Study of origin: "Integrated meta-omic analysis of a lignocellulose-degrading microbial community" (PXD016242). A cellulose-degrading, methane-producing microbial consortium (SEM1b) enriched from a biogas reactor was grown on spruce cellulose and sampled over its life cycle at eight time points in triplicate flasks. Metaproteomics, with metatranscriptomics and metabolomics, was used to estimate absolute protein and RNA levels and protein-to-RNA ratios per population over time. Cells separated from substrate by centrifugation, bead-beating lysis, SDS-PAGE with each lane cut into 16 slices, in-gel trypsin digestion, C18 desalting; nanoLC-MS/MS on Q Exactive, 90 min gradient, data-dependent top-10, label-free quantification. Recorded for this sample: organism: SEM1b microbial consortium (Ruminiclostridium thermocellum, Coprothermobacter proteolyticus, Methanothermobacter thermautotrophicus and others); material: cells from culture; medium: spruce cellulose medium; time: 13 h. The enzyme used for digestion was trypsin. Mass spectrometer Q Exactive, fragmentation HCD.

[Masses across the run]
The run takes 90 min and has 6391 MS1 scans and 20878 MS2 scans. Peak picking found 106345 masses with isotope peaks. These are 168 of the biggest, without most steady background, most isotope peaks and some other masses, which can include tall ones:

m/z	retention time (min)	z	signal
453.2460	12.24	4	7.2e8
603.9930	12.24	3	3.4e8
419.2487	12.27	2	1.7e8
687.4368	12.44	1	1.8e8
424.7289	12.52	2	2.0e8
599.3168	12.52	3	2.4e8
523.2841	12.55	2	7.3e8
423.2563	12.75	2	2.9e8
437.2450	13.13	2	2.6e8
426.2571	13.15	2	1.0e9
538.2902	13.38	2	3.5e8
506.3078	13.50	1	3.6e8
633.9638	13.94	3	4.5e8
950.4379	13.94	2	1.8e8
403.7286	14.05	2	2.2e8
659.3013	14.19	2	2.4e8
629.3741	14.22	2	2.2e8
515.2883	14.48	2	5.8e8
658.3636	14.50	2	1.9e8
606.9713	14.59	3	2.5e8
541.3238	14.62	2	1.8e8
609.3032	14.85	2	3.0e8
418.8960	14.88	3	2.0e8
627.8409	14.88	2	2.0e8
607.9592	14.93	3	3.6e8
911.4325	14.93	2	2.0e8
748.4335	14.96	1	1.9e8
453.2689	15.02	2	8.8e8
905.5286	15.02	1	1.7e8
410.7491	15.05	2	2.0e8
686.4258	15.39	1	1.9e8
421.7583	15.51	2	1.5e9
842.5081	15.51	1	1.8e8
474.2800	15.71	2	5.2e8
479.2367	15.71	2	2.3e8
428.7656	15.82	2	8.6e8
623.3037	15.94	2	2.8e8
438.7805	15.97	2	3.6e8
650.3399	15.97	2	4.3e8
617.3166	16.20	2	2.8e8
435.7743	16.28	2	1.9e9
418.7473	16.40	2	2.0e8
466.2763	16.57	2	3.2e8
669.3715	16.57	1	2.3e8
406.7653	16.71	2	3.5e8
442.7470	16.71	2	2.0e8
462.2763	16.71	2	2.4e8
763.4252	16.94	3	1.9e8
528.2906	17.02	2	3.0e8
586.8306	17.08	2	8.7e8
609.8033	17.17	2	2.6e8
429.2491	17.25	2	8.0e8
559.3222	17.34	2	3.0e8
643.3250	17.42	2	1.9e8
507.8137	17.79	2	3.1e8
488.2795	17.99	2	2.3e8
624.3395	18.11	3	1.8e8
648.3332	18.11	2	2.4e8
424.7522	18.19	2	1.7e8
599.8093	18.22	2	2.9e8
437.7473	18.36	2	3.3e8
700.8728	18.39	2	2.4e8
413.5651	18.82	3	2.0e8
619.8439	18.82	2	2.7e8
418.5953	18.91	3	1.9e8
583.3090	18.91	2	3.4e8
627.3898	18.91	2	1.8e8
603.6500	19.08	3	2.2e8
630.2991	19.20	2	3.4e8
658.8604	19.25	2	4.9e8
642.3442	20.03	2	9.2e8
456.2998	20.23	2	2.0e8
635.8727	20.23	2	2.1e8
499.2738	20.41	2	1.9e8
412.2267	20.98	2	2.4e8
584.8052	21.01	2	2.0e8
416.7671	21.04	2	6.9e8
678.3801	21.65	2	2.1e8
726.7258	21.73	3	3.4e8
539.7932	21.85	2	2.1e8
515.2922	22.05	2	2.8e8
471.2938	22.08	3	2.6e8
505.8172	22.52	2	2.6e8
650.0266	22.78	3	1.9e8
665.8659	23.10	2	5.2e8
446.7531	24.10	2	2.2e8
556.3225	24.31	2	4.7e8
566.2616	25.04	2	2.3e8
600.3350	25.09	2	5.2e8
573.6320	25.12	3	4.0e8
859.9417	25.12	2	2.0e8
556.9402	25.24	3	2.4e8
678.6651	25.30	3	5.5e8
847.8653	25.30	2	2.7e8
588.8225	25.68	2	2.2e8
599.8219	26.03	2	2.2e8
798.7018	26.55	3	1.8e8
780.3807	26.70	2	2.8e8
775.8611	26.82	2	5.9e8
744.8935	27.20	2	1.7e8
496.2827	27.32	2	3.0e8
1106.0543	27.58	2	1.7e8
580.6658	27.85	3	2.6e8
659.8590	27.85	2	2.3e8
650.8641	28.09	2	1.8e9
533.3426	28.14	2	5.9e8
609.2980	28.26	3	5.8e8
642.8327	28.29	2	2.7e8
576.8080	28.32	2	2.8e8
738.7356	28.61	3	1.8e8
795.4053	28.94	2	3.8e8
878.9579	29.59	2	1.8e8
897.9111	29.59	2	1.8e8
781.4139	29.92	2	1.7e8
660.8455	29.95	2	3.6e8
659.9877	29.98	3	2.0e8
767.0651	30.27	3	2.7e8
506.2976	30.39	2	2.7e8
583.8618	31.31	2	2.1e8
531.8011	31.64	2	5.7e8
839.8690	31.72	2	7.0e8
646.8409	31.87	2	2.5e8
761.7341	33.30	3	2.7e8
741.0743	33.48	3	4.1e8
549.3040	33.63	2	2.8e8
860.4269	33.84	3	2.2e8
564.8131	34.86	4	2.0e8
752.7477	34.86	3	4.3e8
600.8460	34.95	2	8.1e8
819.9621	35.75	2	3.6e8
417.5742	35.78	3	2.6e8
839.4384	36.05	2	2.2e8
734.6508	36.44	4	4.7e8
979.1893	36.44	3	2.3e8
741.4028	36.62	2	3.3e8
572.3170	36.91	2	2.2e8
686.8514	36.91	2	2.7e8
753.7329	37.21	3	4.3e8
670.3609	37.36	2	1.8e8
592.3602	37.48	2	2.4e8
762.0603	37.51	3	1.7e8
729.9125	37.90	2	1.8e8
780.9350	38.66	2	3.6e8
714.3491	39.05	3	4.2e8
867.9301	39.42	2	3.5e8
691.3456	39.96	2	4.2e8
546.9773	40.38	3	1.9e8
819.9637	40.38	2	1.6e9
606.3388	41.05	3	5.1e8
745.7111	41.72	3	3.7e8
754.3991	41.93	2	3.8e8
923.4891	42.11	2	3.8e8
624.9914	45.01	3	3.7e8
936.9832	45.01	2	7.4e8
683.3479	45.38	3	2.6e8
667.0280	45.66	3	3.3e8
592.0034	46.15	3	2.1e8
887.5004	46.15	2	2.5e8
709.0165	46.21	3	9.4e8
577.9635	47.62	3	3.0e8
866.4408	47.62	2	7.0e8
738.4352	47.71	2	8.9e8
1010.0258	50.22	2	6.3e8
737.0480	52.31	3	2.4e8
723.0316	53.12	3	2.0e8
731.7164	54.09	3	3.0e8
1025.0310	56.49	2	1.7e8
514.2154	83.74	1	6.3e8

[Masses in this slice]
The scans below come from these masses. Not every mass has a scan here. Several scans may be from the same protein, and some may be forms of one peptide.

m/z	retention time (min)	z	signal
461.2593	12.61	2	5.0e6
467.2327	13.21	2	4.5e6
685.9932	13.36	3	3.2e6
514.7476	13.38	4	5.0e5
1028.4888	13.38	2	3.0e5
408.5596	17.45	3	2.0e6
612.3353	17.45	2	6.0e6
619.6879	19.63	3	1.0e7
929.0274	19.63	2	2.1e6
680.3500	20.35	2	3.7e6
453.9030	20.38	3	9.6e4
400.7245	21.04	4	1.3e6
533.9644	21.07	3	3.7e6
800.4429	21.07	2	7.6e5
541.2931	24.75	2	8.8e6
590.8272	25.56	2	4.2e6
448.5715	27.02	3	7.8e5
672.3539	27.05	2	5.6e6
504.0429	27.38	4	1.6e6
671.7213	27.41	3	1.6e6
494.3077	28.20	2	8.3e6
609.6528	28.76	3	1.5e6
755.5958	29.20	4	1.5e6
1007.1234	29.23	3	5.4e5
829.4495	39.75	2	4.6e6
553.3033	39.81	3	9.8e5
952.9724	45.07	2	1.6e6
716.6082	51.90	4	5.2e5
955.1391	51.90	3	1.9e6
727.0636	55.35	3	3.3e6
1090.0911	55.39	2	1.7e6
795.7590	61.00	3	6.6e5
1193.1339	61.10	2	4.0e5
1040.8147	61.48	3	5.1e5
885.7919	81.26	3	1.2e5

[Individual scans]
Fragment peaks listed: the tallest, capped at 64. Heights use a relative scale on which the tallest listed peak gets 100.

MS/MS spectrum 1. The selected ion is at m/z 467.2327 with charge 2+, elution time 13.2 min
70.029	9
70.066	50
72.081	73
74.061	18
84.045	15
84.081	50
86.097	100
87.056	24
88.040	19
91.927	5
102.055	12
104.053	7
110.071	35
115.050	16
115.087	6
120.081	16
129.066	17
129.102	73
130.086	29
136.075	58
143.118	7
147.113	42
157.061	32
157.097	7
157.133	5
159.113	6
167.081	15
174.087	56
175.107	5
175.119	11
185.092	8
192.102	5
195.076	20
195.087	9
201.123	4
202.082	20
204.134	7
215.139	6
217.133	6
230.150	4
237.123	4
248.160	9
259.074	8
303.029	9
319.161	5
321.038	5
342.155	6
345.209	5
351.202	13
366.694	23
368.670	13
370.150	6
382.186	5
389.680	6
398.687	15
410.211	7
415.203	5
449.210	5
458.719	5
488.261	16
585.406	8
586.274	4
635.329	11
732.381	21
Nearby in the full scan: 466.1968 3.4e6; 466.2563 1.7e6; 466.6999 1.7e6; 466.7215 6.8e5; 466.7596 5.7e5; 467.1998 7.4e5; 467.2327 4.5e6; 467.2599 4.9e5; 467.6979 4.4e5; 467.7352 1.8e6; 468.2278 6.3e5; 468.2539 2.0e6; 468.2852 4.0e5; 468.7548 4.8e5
Peak identities: 147.113 [y1 +K]; 351.202 [y3 +GF]; 488.261 [y4 +H]; 635.329 [y5 +F]; 732.381 [y6 +P]; 366.694 [y6^2]; 410.211 [y7^2 +S]; 202.082 [b2 +NS]; 129.102 [y1-18]; 130.086 [y1-17]; 87.056 [a1]; 174.087 [a2]; 458.719 [prec-17^2]; 342.155 [FHG internal]; 382.186 [PFH internal]; 586.274 [PFHGF internal]; 70.066 [imm P]; 84.081 [imm K-17]; 110.071 [imm H]; 120.081 [imm F]
Best match: NSPFHGFK (very high)
From: Dihydroorotase (pyrC, A3DE07, Acetivibrio thermocellus)

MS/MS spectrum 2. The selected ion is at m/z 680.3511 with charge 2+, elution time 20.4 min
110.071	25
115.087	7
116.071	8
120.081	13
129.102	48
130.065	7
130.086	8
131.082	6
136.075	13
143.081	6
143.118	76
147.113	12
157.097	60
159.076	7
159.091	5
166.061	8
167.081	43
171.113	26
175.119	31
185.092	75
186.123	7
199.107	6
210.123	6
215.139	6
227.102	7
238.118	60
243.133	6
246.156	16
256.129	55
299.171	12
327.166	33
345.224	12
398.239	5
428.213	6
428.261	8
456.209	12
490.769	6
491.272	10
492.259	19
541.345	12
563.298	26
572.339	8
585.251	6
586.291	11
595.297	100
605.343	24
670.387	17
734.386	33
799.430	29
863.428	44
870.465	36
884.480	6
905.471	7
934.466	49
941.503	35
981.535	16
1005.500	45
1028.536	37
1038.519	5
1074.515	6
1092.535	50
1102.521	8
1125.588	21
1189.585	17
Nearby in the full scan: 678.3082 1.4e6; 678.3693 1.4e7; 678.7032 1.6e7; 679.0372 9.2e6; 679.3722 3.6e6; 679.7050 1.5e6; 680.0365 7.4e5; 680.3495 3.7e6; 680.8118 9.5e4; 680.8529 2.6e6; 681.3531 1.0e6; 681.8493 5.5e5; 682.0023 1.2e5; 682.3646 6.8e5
Peak identities: 175.119 [y1 +R]; 246.156 [y2 +A]; 345.224 [y3 +V]; 492.259 [y4 +M(ox)]; 605.343 [y5 +I]; 734.386 [y6 +E]; 863.428 [y7 +E]; 934.466 [y8 +A]; 1005.500 [y9 +A]; 1092.535 [y10 +S]; 1189.585 [y11 +P]; 595.297 [y11^2]; 171.113 [b2 +GI]; 428.261 [y4-64]; 541.345 [y5-64]; 670.387 [y6-64]; 799.430 [y7-64]; 870.465 [y8-64]; 941.503 [y9-64]; 1028.536 [y10-64]; 1074.515 [y10-18]; 1125.588 [y11-64]; 563.298 [y11-64^2]; 586.291 [y11-18^2]; 143.118 [a2]; 238.118 [PSA-18 internal]; 256.129 [PSA internal]; 327.166 [PSAA internal]; 456.209 [PSAAE internal]; 585.251 [PSAAEE internal]
Best match: GIPSAAEEIM(ox)VAR (very high)
From: Dihydroorotase (pyrC, A3DE07, Acetivibrio thermocellus)

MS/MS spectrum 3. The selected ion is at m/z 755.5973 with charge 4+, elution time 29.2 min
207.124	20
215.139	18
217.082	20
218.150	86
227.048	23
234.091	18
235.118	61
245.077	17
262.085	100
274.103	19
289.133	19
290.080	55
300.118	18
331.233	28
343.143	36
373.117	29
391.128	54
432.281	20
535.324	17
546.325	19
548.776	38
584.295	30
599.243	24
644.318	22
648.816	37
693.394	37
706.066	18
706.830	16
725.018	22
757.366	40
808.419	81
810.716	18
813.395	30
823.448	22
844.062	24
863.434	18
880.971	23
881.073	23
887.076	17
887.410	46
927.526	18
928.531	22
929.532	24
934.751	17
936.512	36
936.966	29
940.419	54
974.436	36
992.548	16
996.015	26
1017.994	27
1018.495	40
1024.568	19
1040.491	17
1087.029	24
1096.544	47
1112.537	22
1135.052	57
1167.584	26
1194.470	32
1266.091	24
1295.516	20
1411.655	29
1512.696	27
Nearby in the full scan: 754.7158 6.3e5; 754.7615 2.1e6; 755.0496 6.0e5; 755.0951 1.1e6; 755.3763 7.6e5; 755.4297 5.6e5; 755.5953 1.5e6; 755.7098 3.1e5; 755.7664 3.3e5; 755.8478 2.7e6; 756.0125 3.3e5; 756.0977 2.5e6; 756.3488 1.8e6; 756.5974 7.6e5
Peak identities: 218.150 [y2 +AK]; 331.233 [y3 +L]; 432.281 [y4 +T]; 546.325 [y5 +N]; 693.394 [y6 +F]; 808.419 [y7 +D]; 936.512 [y8 +K]; 1096.544 [y9 +C(cam)]; 548.776 [y9^2]; 1167.584 [y10 +A]; 584.295 [y10^2]; 648.816 [y11^2 +E]; 1411.655 [y12 +D]; 1512.696 [y13 +T]; 813.395 [y14^2 +L]; 1017.994 [y17^2 +YFV]; 1135.052 [y19^2 +PH]; 844.062 [y21^3 +TC(cam)]; 887.076 [y22^3 +E]; 940.419 [y23^3 +C(cam)]; 1295.516 [b10]; 934.751 [b23^3]; 343.143 [b3-18]; 207.124 [PH-28 internal]; 215.139 [LT internal]; 217.082 [TD internal]; 234.091 [TC(cam)-28 internal]; 235.118 [PH internal]; 245.077 [DE internal]; 262.085 [TC(cam) internal]; 289.133 [C(cam)K internal]; 290.080 [C(cam)E internal]; 373.117 [TC(cam)E-18 internal]; 391.128 [TC(cam)E internal]; 644.318 [PHYFV internal]; 887.410 [y22^3 M+1]; 1018.495 [y17^2 M+1]
Best match: VTC(cam)ETC(cam)PHYFVLTDEAC(cam)KDFNTLAK (very high)
From: Dihydroorotase (pyrC, A3DE07, Acetivibrio thermocellus)

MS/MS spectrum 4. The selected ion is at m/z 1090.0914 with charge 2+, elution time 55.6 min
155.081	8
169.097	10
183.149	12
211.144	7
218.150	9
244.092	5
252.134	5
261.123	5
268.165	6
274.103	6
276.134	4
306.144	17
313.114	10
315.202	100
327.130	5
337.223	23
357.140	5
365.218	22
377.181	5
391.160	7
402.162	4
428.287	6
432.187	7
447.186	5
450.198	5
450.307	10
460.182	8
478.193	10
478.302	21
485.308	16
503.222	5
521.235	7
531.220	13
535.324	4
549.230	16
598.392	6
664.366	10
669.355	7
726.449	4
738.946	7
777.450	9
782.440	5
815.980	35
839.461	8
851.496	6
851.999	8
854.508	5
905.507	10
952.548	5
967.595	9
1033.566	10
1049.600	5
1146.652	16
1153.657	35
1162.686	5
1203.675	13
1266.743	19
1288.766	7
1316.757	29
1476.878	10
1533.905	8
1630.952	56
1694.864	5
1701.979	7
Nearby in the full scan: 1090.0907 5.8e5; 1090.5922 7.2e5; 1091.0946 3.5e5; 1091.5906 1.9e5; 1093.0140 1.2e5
Peak identities: 218.150 [y2 +AK]; 315.202 [y3 +P]; 428.287 [y4 +I]; 485.308 [y5 +G]; 598.392 [y6 +I]; 726.449 [y7 +Q]; 854.508 [y8 +Q]; 967.595 [y9 +L]; 1153.657 [y11 +GE]; 1266.743 [y12 +L]; 1476.878 [y14 +PI]; 738.946 [y14^2]; 1533.905 [y15 +G]; 1630.952 [y16 +P]; 815.980 [y16^2]; 1701.979 [y17 +A]; 851.496 [y17^2]; 274.103 [b3 +GDT]; 478.193 [b5 +GF]; 549.230 [b6 +A]; 1694.864 [b17]; 313.114 [b4-18]; 460.182 [b5-18]; 531.220 [b6-18]; 450.198 [a5]; 521.235 [a6]; 155.081 [PG internal]; 169.097 [AP internal]; 183.149 [PI-28 internal]; 211.144 [PI internal]; 252.134 [PGP internal]; 268.165 [GPI internal]; 276.134 [GFA internal]; 306.144 [TGF internal]; 365.218 [PGPI internal]; 377.181 [TGFA internal]; 478.302 [PGPIL internal]; 535.324 [PGPILG internal]; 851.999 [y17^2 M+1]
Best match: GDTGFAPGPILGELQQIGIPAK (very high)
From: Large ribosomal subunit protein uL10 (rpl10, O27717, Methanothermobacter thermautotrophicus)

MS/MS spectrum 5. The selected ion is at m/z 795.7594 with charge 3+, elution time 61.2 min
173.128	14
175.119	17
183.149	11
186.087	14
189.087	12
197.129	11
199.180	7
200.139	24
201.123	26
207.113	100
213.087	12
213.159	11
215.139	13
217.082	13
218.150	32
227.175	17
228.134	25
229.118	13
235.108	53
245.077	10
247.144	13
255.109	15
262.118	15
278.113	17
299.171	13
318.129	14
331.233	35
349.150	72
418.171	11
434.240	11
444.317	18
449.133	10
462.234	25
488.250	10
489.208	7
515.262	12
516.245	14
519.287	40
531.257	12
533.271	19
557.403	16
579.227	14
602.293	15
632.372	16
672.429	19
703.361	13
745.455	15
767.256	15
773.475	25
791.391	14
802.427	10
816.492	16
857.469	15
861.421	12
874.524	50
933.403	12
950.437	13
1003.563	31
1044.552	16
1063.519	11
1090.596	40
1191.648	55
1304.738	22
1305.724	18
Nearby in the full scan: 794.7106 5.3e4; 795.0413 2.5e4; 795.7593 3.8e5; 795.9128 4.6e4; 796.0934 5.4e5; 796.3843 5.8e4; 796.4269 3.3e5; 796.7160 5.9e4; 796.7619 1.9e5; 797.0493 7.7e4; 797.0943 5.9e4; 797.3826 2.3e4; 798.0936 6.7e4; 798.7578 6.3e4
Peak identities: 218.150 [y2 +AK]; 331.233 [y3 +L]; 444.317 [y4 +L]; 557.403 [y5 +L]; 672.429 [y6 +D]; 773.475 [y7 +T]; 874.524 [y8 +T]; 1003.563 [y9 +E]; 1090.596 [y10 +S]; 1191.648 [y11 +T]; 1304.738 [y12 +L]; 235.108 [b2 +SF]; 349.150 [b3 +N]; 462.234 [b4 +L]; 533.271 [b5 +A]; 200.139 [y2-18]; 201.123 [y2-17]; 515.262 [b5-18]; 516.245 [b5-17]; 950.437 [b9-18]; 1063.519 [b10-18]; 207.113 [a2]; 434.240 [a4]; 186.087 [NA internal]; 189.087 [TS internal]; 197.129 [LT-18 internal]; 199.180 [IL-28 internal]; 215.139 [LT internal]; 217.082 [SE internal]; 227.175 [IL internal]; 228.134 [NL internal]; 229.118 [DL internal]; 262.118 [FN internal]; 278.113 [YN internal]; 299.171 [NLA internal]; 318.129 [TSE internal]
Best match: SFNLAYNASILTSETTDLLLAK (very high)
From: Large ribosomal subunit protein uL10 (rpl10, O27717, Methanothermobacter thermautotrophicus)

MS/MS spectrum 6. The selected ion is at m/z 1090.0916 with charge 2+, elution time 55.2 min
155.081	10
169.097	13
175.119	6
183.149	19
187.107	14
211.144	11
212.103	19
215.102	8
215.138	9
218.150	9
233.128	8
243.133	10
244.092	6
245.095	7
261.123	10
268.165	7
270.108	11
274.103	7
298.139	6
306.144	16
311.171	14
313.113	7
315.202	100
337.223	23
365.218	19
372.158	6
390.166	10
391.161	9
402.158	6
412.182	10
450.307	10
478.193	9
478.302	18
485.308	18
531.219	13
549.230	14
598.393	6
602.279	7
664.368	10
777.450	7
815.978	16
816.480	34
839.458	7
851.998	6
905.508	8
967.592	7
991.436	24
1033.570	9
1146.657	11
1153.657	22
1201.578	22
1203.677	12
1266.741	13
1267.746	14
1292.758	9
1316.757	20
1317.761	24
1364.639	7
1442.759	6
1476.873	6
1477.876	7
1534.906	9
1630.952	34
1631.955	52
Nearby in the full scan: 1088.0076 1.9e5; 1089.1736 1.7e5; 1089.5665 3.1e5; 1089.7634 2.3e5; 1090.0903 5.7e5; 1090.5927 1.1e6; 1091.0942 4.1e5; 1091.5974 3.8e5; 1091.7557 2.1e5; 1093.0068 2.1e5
Same precursor as scan 4 and at about the same time. Shared peaks include that scan's y5, y6, y9, y11, y12, y14, y16 and y16^2.
Peak identities: 218.150 [y2 +AK]; 315.202 [y3 +P]; 485.308 [y5 +GI]; 598.393 [y6 +I]; 967.592 [y9 +LQQ]; 1153.657 [y11 +GE]; 1266.741 [y12 +L]; 1476.873 [y14 +PI]; 1630.952 [y16 +PG]; 815.978 [y16^2]; 274.103 [b3 +GDT]; 478.193 [b5 +GF]; 549.230 [b6 +A]; 313.113 [b4-18]; 531.219 [b6-18]; 268.165 [GPI internal]; 306.144 [TGF internal]; 365.218 [PGPI internal]; 478.302 [PGPIL internal]; 1267.746 [y12 M+1]; 1477.876 [y14 M+1]; 1631.955 [y16 M+1]
Best match: GDTGFAPGPILGELQQIGIPAK (very high)
From: Large ribosomal subunit protein uL10 (rpl10, O27717, Methanothermobacter thermautotrophicus)

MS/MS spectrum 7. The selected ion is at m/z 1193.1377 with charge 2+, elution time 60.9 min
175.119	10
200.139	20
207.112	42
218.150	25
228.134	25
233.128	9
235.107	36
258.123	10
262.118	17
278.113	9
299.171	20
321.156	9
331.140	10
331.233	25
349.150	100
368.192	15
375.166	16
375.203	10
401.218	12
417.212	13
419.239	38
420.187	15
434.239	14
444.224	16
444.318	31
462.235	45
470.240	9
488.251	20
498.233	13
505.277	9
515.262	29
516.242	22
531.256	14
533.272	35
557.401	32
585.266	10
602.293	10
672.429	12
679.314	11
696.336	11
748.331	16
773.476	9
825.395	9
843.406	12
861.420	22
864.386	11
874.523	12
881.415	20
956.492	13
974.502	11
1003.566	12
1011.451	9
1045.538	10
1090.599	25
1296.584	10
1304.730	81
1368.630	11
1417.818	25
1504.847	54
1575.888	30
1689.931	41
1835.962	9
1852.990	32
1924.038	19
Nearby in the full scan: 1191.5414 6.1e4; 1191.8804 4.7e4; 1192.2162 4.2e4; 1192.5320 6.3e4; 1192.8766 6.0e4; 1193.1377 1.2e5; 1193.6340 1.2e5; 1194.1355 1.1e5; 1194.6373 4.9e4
The same neutral mass as scan 5, at another charge and at about the same time. Recurring here: that scan's y4, y5, y6, y7, y8, y9, y10 and y12.
Peak identities: 218.150 [y2 +AK]; 331.233 [y3 +L]; 444.318 [y4 +L]; 557.401 [y5 +L]; 672.429 [y6 +D]; 773.476 [y7 +T]; 874.523 [y8 +T]; 1003.566 [y9 +E]; 1090.599 [y10 +S]; 1304.730 [y12 +LT]; 1417.818 [y13 +I]; 1504.847 [y14 +S]; 1575.888 [y15 +A]; 1689.931 [y16 +N]; 1852.990 [y17 +Y]; 1924.038 [y18 +A]; 235.107 [b2 +SF]; 349.150 [b3 +N]; 462.235 [b4 +L]; 533.272 [b5 +A]; 696.336 [b6 +Y]; 881.415 [b8 +NA]; 200.139 [y2-18]; 1835.962 [y17-17]; 331.140 [b3-18]; 444.224 [b4-18]; 515.262 [b5-18]; 516.242 [b5-17]; 679.314 [b6-17]; 864.386 [b8-17]; 207.112 [a2]; 321.156 [a3]; 434.239 [a4]; 505.277 [a5]; 228.134 [NL internal]; 262.118 [FN internal]; 278.113 [YN internal]; 299.171 [NLA internal]; 375.203 [FNL internal]; 420.187 [AYNA internal]
Best match: SFNLAYNASILTSETTDLLLAK (high)
From: Large ribosomal subunit protein uL10 (rpl10, O27717, Methanothermobacter thermautotrophicus)

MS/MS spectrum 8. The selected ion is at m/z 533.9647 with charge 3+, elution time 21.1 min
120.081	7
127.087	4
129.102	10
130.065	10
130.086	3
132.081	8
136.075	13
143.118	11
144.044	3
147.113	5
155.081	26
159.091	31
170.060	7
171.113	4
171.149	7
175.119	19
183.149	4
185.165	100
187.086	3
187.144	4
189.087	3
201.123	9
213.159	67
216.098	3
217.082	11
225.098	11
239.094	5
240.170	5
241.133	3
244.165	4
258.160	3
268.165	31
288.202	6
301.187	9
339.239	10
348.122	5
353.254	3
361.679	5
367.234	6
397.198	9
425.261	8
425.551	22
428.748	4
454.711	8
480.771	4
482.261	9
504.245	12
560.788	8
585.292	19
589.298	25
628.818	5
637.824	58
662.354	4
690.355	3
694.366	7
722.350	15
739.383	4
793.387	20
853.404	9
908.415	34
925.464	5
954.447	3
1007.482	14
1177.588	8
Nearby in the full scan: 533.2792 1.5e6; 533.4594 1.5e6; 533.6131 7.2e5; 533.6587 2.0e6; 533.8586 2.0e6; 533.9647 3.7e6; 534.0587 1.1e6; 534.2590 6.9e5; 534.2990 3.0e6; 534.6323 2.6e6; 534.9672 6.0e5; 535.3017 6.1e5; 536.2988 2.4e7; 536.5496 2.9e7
Peak identities: 175.119 [y1 +R]; 288.202 [y2 +L]; 425.261 [y3 +H]; 585.292 [y4 +C(cam)]; 722.350 [y5 +H]; 361.679 [y5^2]; 793.387 [y6 +A]; 397.198 [y6^2]; 908.415 [y7 +D]; 454.711 [y7^2]; 1007.482 [y8 +V]; 504.245 [y8^2]; 560.788 [y9^2 +L]; 1177.588 [y10 +G]; 589.298 [y10^2]; 637.824 [y11^2 +P]; 425.551 [y11^3]; 694.366 [y12^2 +L]; 213.159 [b2 +LV]; 628.818 [y11-18^2]; 185.165 [a2]; 127.087 [PG-28 internal]; 143.118 [GL-28 internal]; 155.081 [PG internal]; 171.113 [GL internal]; 268.165 [LPG internal]; 367.234 [VLPG internal]; 482.261 [PGLVD internal]
Best match: LVLPGLVDAHC(cam)HLR (very high)
From: Dihydroorotase (pyrC, A3DE07, Acetivibrio thermocellus)

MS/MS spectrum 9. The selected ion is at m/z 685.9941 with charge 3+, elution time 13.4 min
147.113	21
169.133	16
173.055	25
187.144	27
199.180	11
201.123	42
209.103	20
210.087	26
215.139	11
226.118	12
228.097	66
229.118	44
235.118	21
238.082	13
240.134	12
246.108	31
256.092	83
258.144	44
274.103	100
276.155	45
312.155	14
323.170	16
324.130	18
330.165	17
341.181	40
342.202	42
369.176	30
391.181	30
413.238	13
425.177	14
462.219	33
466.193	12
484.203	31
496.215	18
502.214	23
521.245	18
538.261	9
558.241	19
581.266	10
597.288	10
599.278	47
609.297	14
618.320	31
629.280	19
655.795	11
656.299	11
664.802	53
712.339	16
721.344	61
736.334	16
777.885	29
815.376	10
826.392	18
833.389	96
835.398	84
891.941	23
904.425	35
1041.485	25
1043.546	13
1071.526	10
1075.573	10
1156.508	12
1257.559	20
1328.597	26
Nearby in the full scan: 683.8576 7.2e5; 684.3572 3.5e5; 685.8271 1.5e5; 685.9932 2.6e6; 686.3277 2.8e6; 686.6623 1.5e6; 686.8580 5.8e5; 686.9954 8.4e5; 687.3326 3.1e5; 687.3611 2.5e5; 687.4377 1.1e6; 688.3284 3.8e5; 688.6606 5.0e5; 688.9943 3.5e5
Peak identities: 147.113 [y1 +K]; 276.155 [y2 +E]; 391.181 [y3 +D]; 462.219 [y4 +A]; 599.278 [y5 +H]; 736.334 [y6 +H]; 833.389 [y7 +P]; 904.425 [y8 +A]; 1041.485 [y9 +H]; 521.245 [y9^2]; 1156.508 [y10 +D]; 1257.559 [y11 +T]; 629.280 [y11^2]; 1328.597 [y12 +A]; 664.802 [y12^2]; 721.344 [y13^2 +I]; 777.885 [y14^2 +I]; 835.398 [y15^2 +D]; 891.941 [y16^2 +I]; 173.055 [b2 +DG]; 274.103 [b3 +T]; 502.214 [b5 +ID]; 258.144 [y2-18]; 581.266 [y5-18]; 815.376 [y7-18]; 655.795 [y12-18^2]; 712.339 [y13-18^2]; 826.392 [y15-18^2]; 256.092 [b3-18]; 369.176 [b4-18]; 484.203 [b5-18]; 597.288 [b6-18]; 246.108 [a3]; 187.144 [TI-28 internal]; 201.123 [ID-28 internal]; 209.103 [HA internal]; 215.139 [TI internal]; 229.118 [ID internal]; 235.118 [PH internal]; 312.155 [TID-18 internal]; 324.130 [DHA internal]; 330.165 [TID internal]; 342.202 [IDI internal]; 413.238 [DIIA internal]; 425.177 [ATDH internal]; 558.241 [PHHAD internal]; 656.299 [y12-18^2 M+1]
Best match: DGTIDIIATDHAPHHADEK (very high)
From: Dihydroorotase (pyrC, A3DE07, Acetivibrio thermocellus)

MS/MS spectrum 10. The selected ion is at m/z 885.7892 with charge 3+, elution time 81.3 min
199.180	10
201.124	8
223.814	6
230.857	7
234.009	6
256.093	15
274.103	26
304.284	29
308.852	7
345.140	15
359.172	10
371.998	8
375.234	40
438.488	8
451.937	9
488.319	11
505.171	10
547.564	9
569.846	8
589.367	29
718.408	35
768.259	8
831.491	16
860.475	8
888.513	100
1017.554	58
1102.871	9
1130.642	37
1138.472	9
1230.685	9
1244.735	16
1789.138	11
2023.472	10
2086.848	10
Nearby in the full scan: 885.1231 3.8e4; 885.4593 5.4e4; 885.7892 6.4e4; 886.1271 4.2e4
Peak identities: 375.234 [y3 +SLR]; 488.319 [y4 +L]; 589.367 [y5 +T]; 718.408 [y6 +E]; 831.491 [y7 +L]; 888.513 [y8 +G]; 1017.554 [y9 +Q(deam)]; 1130.642 [y10 +L]; 274.103 [b3 +DTG]; 345.140 [b4 +A]; 505.171 [b5 +C(cam)]; 256.093 [b3-18]; 201.124 [LS internal]; 359.172 [PFN internal]
Best match: DTGAC(cam)MSPFNAFLLLQ(deam)GLETLSLR (high)
From: Methionine gamma-lyase MdeA (mdeA, L7VPS5, Thermoclostridium stercorarium)

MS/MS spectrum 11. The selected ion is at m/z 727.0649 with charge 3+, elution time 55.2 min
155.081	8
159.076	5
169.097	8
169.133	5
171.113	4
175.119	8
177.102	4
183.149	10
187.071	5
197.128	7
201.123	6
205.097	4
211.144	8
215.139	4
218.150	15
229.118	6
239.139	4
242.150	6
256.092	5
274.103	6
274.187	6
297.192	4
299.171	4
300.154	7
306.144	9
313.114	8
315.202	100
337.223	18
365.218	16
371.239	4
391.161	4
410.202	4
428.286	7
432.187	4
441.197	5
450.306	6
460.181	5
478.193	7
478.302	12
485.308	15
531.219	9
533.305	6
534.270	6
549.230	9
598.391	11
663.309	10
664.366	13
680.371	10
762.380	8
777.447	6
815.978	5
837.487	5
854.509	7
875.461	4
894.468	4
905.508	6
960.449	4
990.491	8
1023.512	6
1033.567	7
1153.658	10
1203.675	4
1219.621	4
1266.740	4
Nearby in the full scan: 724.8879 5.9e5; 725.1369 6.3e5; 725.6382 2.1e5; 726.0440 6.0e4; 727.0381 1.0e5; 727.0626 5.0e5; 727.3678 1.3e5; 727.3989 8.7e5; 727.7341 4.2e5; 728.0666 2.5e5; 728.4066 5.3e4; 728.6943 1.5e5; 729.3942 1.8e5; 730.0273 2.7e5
Same neutral mass as scan 6, in a different charge state and at about the same time. Shared peaks include scan 6's b6, y2, y3, y5, y6, y11, y12 and y16^2.
Peak identities: 218.150 [y2 +AK]; 315.202 [y3 +P]; 428.286 [y4 +I]; 485.308 [y5 +G]; 598.391 [y6 +I]; 854.509 [y8 +QQ]; 1153.658 [y11 +GEL]; 1266.740 [y12 +L]; 815.978 [y16^2]; 274.103 [b3 +GDT]; 478.193 [b5 +GF]; 549.230 [b6 +A]; 201.123 [y2-17]; 297.192 [y3-18]; 837.487 [y8-17]; 256.092 [b3-18]; 313.114 [b4-18]; 460.181 [b5-18]; 531.219 [b6-18]; 155.081 [PG internal]; 159.076 [TG internal]; 169.097 [AP internal]; 171.113 [LG internal]; 177.102 [GF-28 internal]; 183.149 [PI-28 internal]; 187.071 [GE internal]; 205.097 [GF internal]; 211.144 [PI internal]; 242.150 [LQ internal]; 299.171 [QIG internal]; 300.154 [LGE internal]; 306.144 [TGF internal]; 365.218 [PGPI internal]; 478.302 [PGPIL internal]
Best match: GDTGFAPGPILGELQQIGIPAK (very high)
From: Large ribosomal subunit protein uL10 (rpl10, O27717, Methanothermobacter thermautotrophicus)

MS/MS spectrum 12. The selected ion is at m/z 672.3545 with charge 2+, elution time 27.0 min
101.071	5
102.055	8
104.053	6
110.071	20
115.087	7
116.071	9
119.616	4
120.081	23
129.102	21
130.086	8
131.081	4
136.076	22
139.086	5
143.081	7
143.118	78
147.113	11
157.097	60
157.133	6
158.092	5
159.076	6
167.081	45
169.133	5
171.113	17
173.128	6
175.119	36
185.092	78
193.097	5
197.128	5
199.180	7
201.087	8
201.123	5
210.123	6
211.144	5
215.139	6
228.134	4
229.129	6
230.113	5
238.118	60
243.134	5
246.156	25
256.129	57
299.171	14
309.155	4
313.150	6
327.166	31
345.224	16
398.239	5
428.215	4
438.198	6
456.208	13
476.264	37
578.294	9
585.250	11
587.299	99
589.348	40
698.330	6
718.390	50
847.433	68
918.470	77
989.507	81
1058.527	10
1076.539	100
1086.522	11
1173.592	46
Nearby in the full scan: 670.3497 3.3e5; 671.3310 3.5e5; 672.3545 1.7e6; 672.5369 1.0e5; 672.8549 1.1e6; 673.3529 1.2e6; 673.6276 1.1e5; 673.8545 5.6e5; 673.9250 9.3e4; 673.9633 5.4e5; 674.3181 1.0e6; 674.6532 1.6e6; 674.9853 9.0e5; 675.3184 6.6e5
Relative to scan 2, this peptide measures about 15.99 Da lighter. Shared peaks include that scan's b2, y1, y2 and y3. Moved by the same mass: that scan's y4 to 476.264, y5 to 589.348, y6 to 718.390, y7 to 847.433, y8 to 918.470.
Peak identities: 175.119 [y1 +R]; 246.156 [y2 +A]; 345.224 [y3 +V]; 476.264 [y4 +M]; 589.348 [y5 +I]; 718.390 [y6 +E]; 847.433 [y7 +E]; 918.470 [y8 +A]; 989.507 [y9 +A]; 1076.539 [y10 +S]; 1173.592 [y11 +P]; 587.299 [y11^2]; 171.113 [b2 +GI]; 158.092 [y1-17]; 229.129 [y2-17]; 1058.527 [y10-18]; 578.294 [y11-18^2]; 143.118 [a2]; 115.087 [AA-28 internal]; 131.081 [SA-28 internal]; 143.081 [AA internal]; 157.097 [PS-28 internal]; 159.076 [SA internal]; 167.081 [PS-18 internal]; 185.092 [PS internal]; 201.087 [AE internal]; 211.144 [IP internal]; 215.139 [EI-28 internal]; 230.113 [SAA internal]; 238.118 [PSA-18 internal]; 243.134 [EI internal]; 256.129 [PSA internal]; 327.166 [PSAA internal]; 456.208 [PSAAE internal]; 585.250 [PSAAEE internal]; 102.055 [imm E]; 104.053 [imm M]
Best match: GIPSAAEEIMVAR (very high)
From: Dihydroorotase (pyrC, A3DE07, Acetivibrio thermocellus)

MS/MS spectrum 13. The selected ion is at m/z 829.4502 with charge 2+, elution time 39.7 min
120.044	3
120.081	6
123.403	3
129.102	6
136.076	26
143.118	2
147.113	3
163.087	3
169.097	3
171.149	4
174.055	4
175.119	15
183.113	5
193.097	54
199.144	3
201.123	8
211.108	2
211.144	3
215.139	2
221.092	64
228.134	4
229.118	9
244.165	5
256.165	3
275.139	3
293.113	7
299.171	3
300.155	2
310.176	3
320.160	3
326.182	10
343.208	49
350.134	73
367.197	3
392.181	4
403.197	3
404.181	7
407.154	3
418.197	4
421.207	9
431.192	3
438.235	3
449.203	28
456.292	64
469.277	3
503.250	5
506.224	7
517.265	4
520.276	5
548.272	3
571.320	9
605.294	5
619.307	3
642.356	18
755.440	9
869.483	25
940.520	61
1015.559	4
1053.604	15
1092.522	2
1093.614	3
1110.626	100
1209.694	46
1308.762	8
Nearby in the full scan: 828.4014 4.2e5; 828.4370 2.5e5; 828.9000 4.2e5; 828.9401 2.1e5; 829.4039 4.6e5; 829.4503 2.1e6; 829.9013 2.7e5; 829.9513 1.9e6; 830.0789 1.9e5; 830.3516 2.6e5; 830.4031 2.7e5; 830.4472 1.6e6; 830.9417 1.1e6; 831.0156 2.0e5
Peak identities: 175.119 [y1 +R]; 343.208 [y3 +PA]; 456.292 [y4 +I]; 571.320 [y5 +D]; 642.356 [y6 +A]; 755.440 [y7 +L]; 869.483 [y8 +N]; 940.520 [y9 +A]; 1053.604 [y10 +I]; 1110.626 [y11 +G]; 1209.694 [y12 +V]; 1308.762 [y13 +V]; 221.092 [b2 +GY]; 350.134 [b3 +E]; 449.203 [b4 +V]; 548.272 [b5 +V]; 605.294 [b6 +G]; 326.182 [y3-17]; 431.192 [b4-18]; 193.097 [a2]; 421.207 [a4]; 520.276 [a5]; 169.097 [PA internal]; 171.149 [VV-28 internal]; 199.144 [VV internal]; 201.123 [EV-28 internal]; 211.108 [EV-18 internal]; 211.144 [IP internal]; 228.134 [NL internal]; 229.118 [EV internal]; 256.165 [VVG internal]; 293.113 [YE internal]; 299.171 [IAN internal]; 300.155 [LAD internal]; 392.181 [YEV internal]; 136.076 [imm Y]
Best match: GYEVVGIANLADIPAR (very high)
From: Large ribosomal subunit protein uL10 (rpl10, O27717, Methanothermobacter thermautotrophicus)

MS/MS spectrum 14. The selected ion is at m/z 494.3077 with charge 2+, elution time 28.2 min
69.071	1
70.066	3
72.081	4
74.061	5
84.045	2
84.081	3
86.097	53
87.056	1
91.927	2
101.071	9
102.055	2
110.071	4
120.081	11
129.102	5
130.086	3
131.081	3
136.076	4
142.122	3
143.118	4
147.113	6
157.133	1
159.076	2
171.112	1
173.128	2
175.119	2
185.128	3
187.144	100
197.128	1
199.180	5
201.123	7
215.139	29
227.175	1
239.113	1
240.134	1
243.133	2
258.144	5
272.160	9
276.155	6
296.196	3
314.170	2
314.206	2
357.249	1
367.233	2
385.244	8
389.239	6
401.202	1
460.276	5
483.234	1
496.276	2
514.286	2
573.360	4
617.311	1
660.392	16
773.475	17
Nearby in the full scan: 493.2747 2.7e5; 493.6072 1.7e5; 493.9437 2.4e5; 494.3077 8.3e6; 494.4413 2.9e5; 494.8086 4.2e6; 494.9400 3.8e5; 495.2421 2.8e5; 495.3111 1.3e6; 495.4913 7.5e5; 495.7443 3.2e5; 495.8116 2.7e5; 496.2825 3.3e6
Peak identities: 147.113 [y1 +K]; 276.155 [y2 +E]; 389.239 [y3 +L]; 460.276 [y4 +A]; 573.360 [y5 +L]; 660.392 [y6 +S]; 773.475 [y7 +I]; 215.139 [b2 +TL]; 129.102 [y1-18]; 130.086 [y1-17]; 258.144 [y2-18]; 197.128 [b2-18]; 74.061 [a1]; 187.144 [a2]; 157.133 [LA-28 internal]; 173.128 [IS-28 internal]; 185.128 [LA internal]; 199.180 [LI-28 internal]; 201.123 [IS internal]; 227.175 [LI internal]; 243.133 [LE internal]; 272.160 [SLA internal]; 296.196 [LIS-18 internal]; 314.170 [ALE internal]; 314.206 [LIS internal]; 385.244 [ISLA internal]; 84.045 [imm E-18]; 84.081 [imm K-17]; 86.097 [imm L/I]; 102.055 [imm E]
Best match: TLISLALEK (very high)
From: Large ribosomal subunit protein uL10 (rpl10, O27717, Methanothermobacter thermautotrophicus)

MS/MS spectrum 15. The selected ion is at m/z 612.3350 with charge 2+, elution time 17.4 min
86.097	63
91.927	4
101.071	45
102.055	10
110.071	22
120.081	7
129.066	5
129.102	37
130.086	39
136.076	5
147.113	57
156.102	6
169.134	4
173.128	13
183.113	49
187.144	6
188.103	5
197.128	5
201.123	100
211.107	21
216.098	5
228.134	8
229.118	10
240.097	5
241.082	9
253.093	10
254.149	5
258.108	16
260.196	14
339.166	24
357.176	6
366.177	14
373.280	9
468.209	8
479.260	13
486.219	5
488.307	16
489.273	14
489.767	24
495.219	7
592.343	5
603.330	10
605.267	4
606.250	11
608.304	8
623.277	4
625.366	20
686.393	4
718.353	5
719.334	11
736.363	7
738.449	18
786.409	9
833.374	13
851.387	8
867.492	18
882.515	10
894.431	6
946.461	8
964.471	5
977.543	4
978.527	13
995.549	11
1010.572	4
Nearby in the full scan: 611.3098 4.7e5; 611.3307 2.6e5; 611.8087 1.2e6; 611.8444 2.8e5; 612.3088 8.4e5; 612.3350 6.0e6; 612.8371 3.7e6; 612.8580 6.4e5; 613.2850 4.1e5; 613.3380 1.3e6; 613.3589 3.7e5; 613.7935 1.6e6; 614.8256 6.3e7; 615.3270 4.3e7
Peak identities: 147.113 [y1 +K]; 260.196 [y2 +I]; 373.280 [y3 +L]; 488.307 [y4 +D]; 625.366 [y5 +H]; 738.449 [y6 +L]; 867.492 [y7 +E]; 995.549 [y8 +Q]; 229.118 [b2 +EV]; 357.176 [b3 +Q]; 486.219 [b4 +E]; 736.363 [b6 +LH]; 851.387 [b7 +D]; 964.471 [b8 +L]; 129.102 [y1-18]; 130.086 [y1-17]; 977.543 [y8-18]; 978.527 [y8-17]; 489.273 [y8-18^2]; 489.767 [y8-17^2]; 211.107 [b2-18]; 339.166 [b3-18]; 468.209 [b4-18]; 718.353 [b6-18]; 719.334 [b6-17]; 833.374 [b7-18]; 946.461 [b8-18]; 102.055 [a1]; 201.123 [a2]; 603.330 [prec-18^2]; 228.134 [VQ internal]; 240.097 [QE-18 internal]; 253.093 [HD internal]; 258.108 [QE internal]; 366.177 [LHD internal]; 479.260 [LHDL internal]; 495.219 [ELHD internal]; 86.097 [imm L/I]; 101.071 [imm Q]; 110.071 [imm H]
Best match: EVQELHDLIK (very high)
From: Large ribosomal subunit protein uL10 (rpl10, O27717, Methanothermobacter thermautotrophicus)

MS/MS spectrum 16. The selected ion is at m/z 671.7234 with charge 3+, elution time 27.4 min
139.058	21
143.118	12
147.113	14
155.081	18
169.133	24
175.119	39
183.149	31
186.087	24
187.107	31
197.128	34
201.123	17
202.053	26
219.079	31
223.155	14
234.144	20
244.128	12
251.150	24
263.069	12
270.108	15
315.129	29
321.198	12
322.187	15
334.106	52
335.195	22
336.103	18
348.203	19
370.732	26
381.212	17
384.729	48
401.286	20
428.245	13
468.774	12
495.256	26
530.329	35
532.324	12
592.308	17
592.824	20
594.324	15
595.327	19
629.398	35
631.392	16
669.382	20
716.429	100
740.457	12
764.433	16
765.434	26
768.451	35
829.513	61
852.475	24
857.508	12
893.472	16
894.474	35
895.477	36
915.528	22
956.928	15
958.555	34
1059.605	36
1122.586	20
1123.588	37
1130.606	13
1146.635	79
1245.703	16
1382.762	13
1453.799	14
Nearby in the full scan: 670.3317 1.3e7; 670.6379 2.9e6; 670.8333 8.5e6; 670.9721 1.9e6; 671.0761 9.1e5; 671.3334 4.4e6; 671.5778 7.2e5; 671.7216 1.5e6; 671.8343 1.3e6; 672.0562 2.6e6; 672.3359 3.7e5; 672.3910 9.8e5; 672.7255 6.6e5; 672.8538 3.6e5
Peak identities: 175.119 [y1 +R]; 401.286 [y3 +LI]; 530.329 [y4 +E]; 629.398 [y5 +V]; 716.429 [y6 +S]; 829.513 [y7 +L]; 958.555 [y8 +E]; 1059.605 [y9 +T]; 1146.635 [y10 +S]; 1245.703 [y11 +V]; 1382.762 [y12 +H]; 1453.799 [y13 +A]; 852.475 [y15^2 +HI]; 197.128 [b2 +VP]; 631.392 [b6]; 768.451 [b7 +H]; 384.729 [b7^2]; 592.824 [b11^2]; 468.774 [b9-18^2]; 169.133 [a2]; 740.457 [a7]; 187.107 [VS internal]; 201.123 [LS internal]; 223.155 [IH-28 internal]; 251.150 [IH internal]; 322.187 [HIA internal]; 348.203 [PIH internal]; 532.324 [PIHIA internal]; 669.382 [PIHIAH internal]
Best match: VPIHIAHVSTELSVELIR (very high)
From: Dihydroorotase (pyrC, A3DE07, Acetivibrio thermocellus)

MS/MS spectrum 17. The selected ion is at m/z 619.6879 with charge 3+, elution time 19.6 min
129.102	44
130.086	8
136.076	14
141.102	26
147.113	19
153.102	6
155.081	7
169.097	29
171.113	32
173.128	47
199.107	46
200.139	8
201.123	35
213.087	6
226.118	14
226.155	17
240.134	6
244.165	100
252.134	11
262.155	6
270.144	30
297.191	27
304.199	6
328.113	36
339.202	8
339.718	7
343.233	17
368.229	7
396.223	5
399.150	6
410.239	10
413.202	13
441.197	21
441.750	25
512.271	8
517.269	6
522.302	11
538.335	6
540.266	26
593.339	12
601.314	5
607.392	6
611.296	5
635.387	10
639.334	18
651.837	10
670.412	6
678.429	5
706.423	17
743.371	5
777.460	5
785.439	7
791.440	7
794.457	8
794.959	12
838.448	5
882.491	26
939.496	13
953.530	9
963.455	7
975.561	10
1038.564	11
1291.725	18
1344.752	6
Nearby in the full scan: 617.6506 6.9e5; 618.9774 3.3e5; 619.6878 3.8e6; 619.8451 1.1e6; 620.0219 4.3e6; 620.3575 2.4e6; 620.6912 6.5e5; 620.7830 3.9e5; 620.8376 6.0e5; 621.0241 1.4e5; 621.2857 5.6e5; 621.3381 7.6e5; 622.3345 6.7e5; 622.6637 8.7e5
Peak identities: 147.113 [y1 +K]; 244.165 [y2 +P]; 343.233 [y3 +V]; 670.412 [y6 +DIV]; 785.439 [y7 +D]; 882.491 [y8 +P]; 441.750 [y8^2]; 953.530 [y9 +A]; 1291.725 [y13]; 794.457 [y16^2 +PAK]; 199.107 [b2 +TP]; 270.144 [b3 +A]; 791.440 [b9]; 396.223 [b9^2]; 975.561 [b11 +IA]; 651.837 [b14^2 +PDD]; 129.102 [y1-18]; 130.086 [y1-17]; 226.155 [y2-18]; 252.134 [b3-18]; 171.113 [a2]; 226.118 [PGA internal]; 240.134 [APA internal]; 297.191 [PAK internal]; 328.113 [PDD internal]; 339.202 [PGAI internal]; 368.229 [APAK internal]; 399.150 [APDD internal]; 410.239 [PGAIA internal]; 441.197 [PDDI internal]; 522.302 [PAKPGA internal]; 540.266 [PDDIV internal]; 639.334 [PDDIVV internal]; 794.959 [y16^2 M+1]
Best match: TPAPAKPGAIAPDDIVVPK (very high)
From: Large ribosomal subunit protein uL10 (rpl10, O27717, Methanothermobacter thermautotrophicus)

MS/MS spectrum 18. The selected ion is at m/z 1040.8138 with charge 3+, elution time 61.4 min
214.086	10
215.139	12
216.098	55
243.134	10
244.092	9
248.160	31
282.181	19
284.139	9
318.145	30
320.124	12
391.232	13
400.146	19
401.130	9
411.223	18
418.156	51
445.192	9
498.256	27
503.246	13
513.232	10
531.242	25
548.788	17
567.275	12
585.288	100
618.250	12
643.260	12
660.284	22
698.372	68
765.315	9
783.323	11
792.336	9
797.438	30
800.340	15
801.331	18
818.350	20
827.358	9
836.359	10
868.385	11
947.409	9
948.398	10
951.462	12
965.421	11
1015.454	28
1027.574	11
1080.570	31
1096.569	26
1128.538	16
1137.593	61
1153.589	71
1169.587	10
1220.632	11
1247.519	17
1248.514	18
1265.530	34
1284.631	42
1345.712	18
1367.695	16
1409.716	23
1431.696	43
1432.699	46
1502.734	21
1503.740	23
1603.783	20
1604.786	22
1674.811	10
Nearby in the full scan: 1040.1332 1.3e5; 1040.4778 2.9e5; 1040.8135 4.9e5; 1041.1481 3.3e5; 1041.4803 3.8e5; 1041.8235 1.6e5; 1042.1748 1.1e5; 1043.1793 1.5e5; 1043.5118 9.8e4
Peak identities: 391.232 [y3 +PFK]; 868.385 [y7]; 1015.454 [y8 +F]; 1128.538 [y9 +I]; 1409.716 [y12 +PAL]; 243.134 [b2 +EL]; 585.288 [b5 +ENV]; 318.145 [y5-17^2]; 951.462 [y8-64]; 1345.712 [y12-64]; 567.275 [b5-18]; 1248.514 [b11-17]; 215.139 [a2]; 282.181 [PAL internal]
Best match: ELENVDSLSDYMEGQPALIFTDM(ox)NPFK at M+1 (high)
From: Large ribosomal subunit protein uL10 (rpl10, O27717, Methanothermobacter thermautotrophicus)

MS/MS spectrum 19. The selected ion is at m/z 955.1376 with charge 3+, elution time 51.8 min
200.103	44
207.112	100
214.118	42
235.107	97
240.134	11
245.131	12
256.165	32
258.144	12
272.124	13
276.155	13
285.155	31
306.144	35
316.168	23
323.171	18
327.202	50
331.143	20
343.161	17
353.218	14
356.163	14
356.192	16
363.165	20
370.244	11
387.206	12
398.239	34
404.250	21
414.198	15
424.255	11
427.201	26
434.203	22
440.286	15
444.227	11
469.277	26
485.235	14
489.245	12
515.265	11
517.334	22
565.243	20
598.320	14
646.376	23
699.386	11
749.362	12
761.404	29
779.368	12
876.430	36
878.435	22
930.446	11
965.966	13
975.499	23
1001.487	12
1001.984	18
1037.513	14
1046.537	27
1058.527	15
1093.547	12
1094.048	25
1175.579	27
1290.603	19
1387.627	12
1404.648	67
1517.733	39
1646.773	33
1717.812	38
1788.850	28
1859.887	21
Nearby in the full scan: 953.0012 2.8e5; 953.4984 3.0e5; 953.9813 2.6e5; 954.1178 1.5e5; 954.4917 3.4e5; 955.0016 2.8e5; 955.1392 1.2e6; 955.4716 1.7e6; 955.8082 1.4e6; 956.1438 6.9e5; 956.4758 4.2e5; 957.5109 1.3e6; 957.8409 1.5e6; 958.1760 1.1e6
Peak identities: 276.155 [y2 +EK]; 404.250 [y3 +K]; 517.334 [y4 +L]; 646.376 [y5 +E]; 761.404 [y6 +D]; 876.430 [y7 +D]; 975.499 [y8 +V]; 1046.537 [y9 +A]; 1175.579 [y10 +E]; 1290.603 [y11 +D]; 1404.648 [y12 +N]; 1517.733 [y13 +I]; 1646.773 [y14 +E]; 1717.812 [y15 +A]; 1788.850 [y16 +A]; 1859.887 [y17 +A]; 930.446 [y17^2]; 965.966 [y18^2 +A]; 1001.487 [y19^2 +A]; 1093.547 [y21^2 +AL]; 235.107 [b2 +AY]; 306.144 [b3 +A]; 434.203 [b4 +Q]; 565.243 [b5 +M]; 749.362 [b7 +LA]; 258.144 [y2-18]; 1387.627 [y12-17]; 1058.527 [b11-17]; 207.112 [a2]; 200.103 [AQ internal]; 214.118 [AAA internal]; 245.131 [ML internal]; 256.165 [ALA internal]; 272.124 [AAE internal]; 285.155 [AAAA internal]; 316.168 [MLA internal]; 327.202 [ALAA internal]; 331.143 [AQM internal]; 343.161 [IND internal]; 363.165 [YAQ internal]; 444.227 [AQML internal]; 1001.984 [y19^2 M+1]; 1094.048 [y21^2 M+1]
Best match: AYAQMLALAAAAAEINDEAVDDELKEK (very high)
From: Large ribosomal subunit protein uL10 (rpl10, O27717, Methanothermobacter thermautotrophicus)

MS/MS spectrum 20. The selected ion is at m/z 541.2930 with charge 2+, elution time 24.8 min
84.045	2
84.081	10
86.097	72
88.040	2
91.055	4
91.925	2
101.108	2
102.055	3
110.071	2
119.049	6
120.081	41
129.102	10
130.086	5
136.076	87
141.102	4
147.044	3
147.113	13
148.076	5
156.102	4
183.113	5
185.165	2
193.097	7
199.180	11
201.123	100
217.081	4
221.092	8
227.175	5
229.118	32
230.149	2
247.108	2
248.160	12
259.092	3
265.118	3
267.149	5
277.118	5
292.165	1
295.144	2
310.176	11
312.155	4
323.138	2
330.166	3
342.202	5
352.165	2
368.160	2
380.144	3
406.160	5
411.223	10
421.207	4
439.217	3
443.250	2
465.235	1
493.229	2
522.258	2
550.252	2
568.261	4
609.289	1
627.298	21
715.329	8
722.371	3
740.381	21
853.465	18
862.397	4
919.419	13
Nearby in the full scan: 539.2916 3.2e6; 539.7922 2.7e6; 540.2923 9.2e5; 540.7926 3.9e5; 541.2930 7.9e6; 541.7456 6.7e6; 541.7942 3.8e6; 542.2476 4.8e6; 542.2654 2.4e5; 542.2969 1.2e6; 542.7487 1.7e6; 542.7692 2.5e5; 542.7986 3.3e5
Peak identities: 147.113 [y1 +K]; 248.160 [y2 +T]; 411.223 [y3 +Y]; 627.298 [y5 +SE]; 740.381 [y6 +L]; 853.465 [y7 +I]; 229.118 [b2 +DI]; 342.202 [b3 +I]; 129.102 [y1-18]; 130.086 [y1-17]; 230.149 [y2-18]; 522.258 [y4-18]; 609.289 [y5-18]; 722.371 [y6-18]; 88.040 [a1]; 201.123 [a2]; 199.180 [II-28 internal]; 217.081 [SE internal]; 227.175 [II internal]; 247.108 [YT-18 internal]; 265.118 [YT internal]; 312.155 [LSE-18 internal]; 330.166 [LSE internal]; 380.144 [SEY internal]; 443.250 [ILSE internal]; 493.229 [LSEY internal]; 84.045 [imm E-18]; 84.081 [imm K-17]; 86.097 [imm L/I]; 101.108 [imm K]; 102.055 [imm E]; 136.076 [imm Y]
Best match: DIILSEYTK (high)
From: Dihydroorotase (pyrC, A3DE07, Acetivibrio thermocellus)
Looks chimeric with: YGFFEEYK/2 at m/z 541.75, with 221.092 [b2]; 310.176 [y2]; 368.160 [b3]; 439.217 [y3]; 568.261 [y4]; 715.329 [y5]; 862.397 [y6]; 919.419 [y7]

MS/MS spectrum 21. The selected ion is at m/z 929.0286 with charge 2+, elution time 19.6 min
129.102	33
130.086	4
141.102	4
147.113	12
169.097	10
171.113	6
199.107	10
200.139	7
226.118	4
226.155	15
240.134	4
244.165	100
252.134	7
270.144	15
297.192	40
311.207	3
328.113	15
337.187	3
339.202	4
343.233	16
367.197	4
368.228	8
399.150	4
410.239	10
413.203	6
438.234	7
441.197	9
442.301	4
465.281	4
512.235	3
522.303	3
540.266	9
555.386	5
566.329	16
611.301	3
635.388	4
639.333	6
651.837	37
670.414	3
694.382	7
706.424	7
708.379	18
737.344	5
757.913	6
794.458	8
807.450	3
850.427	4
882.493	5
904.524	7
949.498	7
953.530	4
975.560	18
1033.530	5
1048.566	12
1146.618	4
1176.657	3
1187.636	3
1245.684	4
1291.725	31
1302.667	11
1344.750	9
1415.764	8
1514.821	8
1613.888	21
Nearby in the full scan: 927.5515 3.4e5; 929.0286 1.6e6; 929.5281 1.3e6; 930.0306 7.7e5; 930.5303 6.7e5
Same neutral mass as scan 17, at another charge and at about the same time. Recurring here: scan 17's y1, y2, y3, y6, y8, y9, y13 and y16^2.
Peak identities: 147.113 [y1 +K]; 244.165 [y2 +P]; 343.233 [y3 +V]; 442.301 [y4 +V]; 555.386 [y5 +I]; 670.414 [y6 +D]; 882.493 [y8 +PD]; 953.530 [y9 +A]; 1291.725 [y13]; 794.458 [y16^2 +PAK]; 199.107 [b2 +TP]; 270.144 [b3 +A]; 367.197 [b4 +P]; 438.234 [b5 +A]; 566.329 [b6 +K]; 904.524 [b10]; 975.560 [b11 +A]; 1187.636 [b13 +PD]; 1302.667 [b14 +D]; 651.837 [b14^2]; 1415.764 [b15 +I]; 708.379 [b15^2]; 1514.821 [b16 +V]; 757.913 [b16^2]; 1613.888 [b17 +V]; 807.450 [b17^2]; 129.102 [y1-18]; 130.086 [y1-17]; 226.155 [y2-18]; 1176.657 [y12-18]; 252.134 [b3-18]; 171.113 [a2]; 339.202 [a4]; 410.239 [a5]; 141.102 [PA-28 internal]; 169.097 [PA internal]; 200.139 [AK internal]; 226.118 [PGA internal]; 240.134 [APA internal]; 297.192 [PAK internal]; 328.113 [PDD internal]; 337.187 [PAPA internal]; 368.228 [APAK internal]; 399.150 [APDD internal]; 441.197 [PDDI internal]; 465.281 [PAPAK internal]; 522.303 [PAKPGA internal]; 540.266 [PDDIV internal]; 639.333 [PDDIVV internal]
Best match: TPAPAKPGAIAPDDIVVPK (very high)
From: Large ribosomal subunit protein uL10 (rpl10, O27717, Methanothermobacter thermautotrophicus)

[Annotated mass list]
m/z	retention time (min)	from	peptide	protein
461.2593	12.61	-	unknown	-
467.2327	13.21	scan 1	NSPFHGFK	pyrC
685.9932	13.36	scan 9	DGTIDIIATDHAPHHADEK	pyrC
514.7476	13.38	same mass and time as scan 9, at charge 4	DGTIDIIATDHAPHHADEK	pyrC
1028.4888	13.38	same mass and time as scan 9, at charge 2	DGTIDIIATDHAPHHADEK	pyrC
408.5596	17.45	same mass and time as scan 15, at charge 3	EVQELHDLIK	rpl10
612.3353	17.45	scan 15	EVQELHDLIK	rpl10
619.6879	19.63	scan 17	TPAPAKPGAIAPDDIVVPK	rpl10
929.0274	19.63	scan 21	TPAPAKPGAIAPDDIVVPK	rpl10
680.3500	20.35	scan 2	GIPSAAEEIM(ox)VAR	pyrC
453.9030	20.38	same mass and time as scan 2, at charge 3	GIPSAAEEIM(ox)VAR	pyrC
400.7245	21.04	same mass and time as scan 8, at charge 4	LVLPGLVDAHC(cam)HLR	pyrC
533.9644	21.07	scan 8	LVLPGLVDAHC(cam)HLR	pyrC
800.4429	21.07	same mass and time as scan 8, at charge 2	LVLPGLVDAHC(cam)HLR	pyrC
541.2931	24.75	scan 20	DIILSEYTK	pyrC
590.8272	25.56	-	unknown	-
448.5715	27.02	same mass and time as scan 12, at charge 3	GIPSAAEEIMVAR	pyrC
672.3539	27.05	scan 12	GIPSAAEEIMVAR	pyrC
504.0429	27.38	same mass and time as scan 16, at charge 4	VPIHIAHVSTELSVELIR	pyrC
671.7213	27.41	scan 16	VPIHIAHVSTELSVELIR	pyrC
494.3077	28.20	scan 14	TLISLALEK	rpl10
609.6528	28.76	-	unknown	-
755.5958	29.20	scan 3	VTC(cam)ETC(cam)PHYFVLTDEAC(cam)KDFNTLAK	pyrC
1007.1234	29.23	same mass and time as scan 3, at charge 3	VTC(cam)ETC(cam)PHYFVLTDEAC(cam)KDFNTLAK	pyrC
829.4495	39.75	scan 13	GYEVVGIANLADIPAR	rpl10
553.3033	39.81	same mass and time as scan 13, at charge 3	GYEVVGIANLADIPAR	rpl10
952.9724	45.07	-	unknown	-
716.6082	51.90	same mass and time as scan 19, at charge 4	AYAQMLALAAAAAEINDEAVDDELKEK	rpl10
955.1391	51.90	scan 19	AYAQMLALAAAAAEINDEAVDDELKEK	rpl10
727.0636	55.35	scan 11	GDTGFAPGPILGELQQIGIPAK	rpl10
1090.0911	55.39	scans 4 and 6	GDTGFAPGPILGELQQIGIPAK	rpl10
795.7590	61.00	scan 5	SFNLAYNASILTSETTDLLLAK	rpl10
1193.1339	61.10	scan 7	SFNLAYNASILTSETTDLLLAK	rpl10
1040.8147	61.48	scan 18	ELENVDSLSDYMEGQPALIFTDM(ox)NPFK at M+1	rpl10
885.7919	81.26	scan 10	DTGAC(cam)MSPFNAFLLLQ(deam)GLETLSLR	mdeA

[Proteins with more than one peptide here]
- Scans 1, 2, 3, 8, 9, 12, 16 and 20: 7 peptides of Dihydroorotase (pyrC, A3DE07, Acetivibrio thermocellus). These scans cover residues 49-62, 202-241, 250-274, 294-312 and 397-404 of its 426 residues.
- Scans 4, 5, 6, 7, 11, 13, 14, 15, 17, 18, 19 and 21: 8 peptides of Large ribosomal subunit protein uL10 (rpl10, O27717, Methanothermobacter thermautotrophicus). These scans cover residues 11-36, 57-65, 69-95, 105-145 and 247-295 of its 336 residues.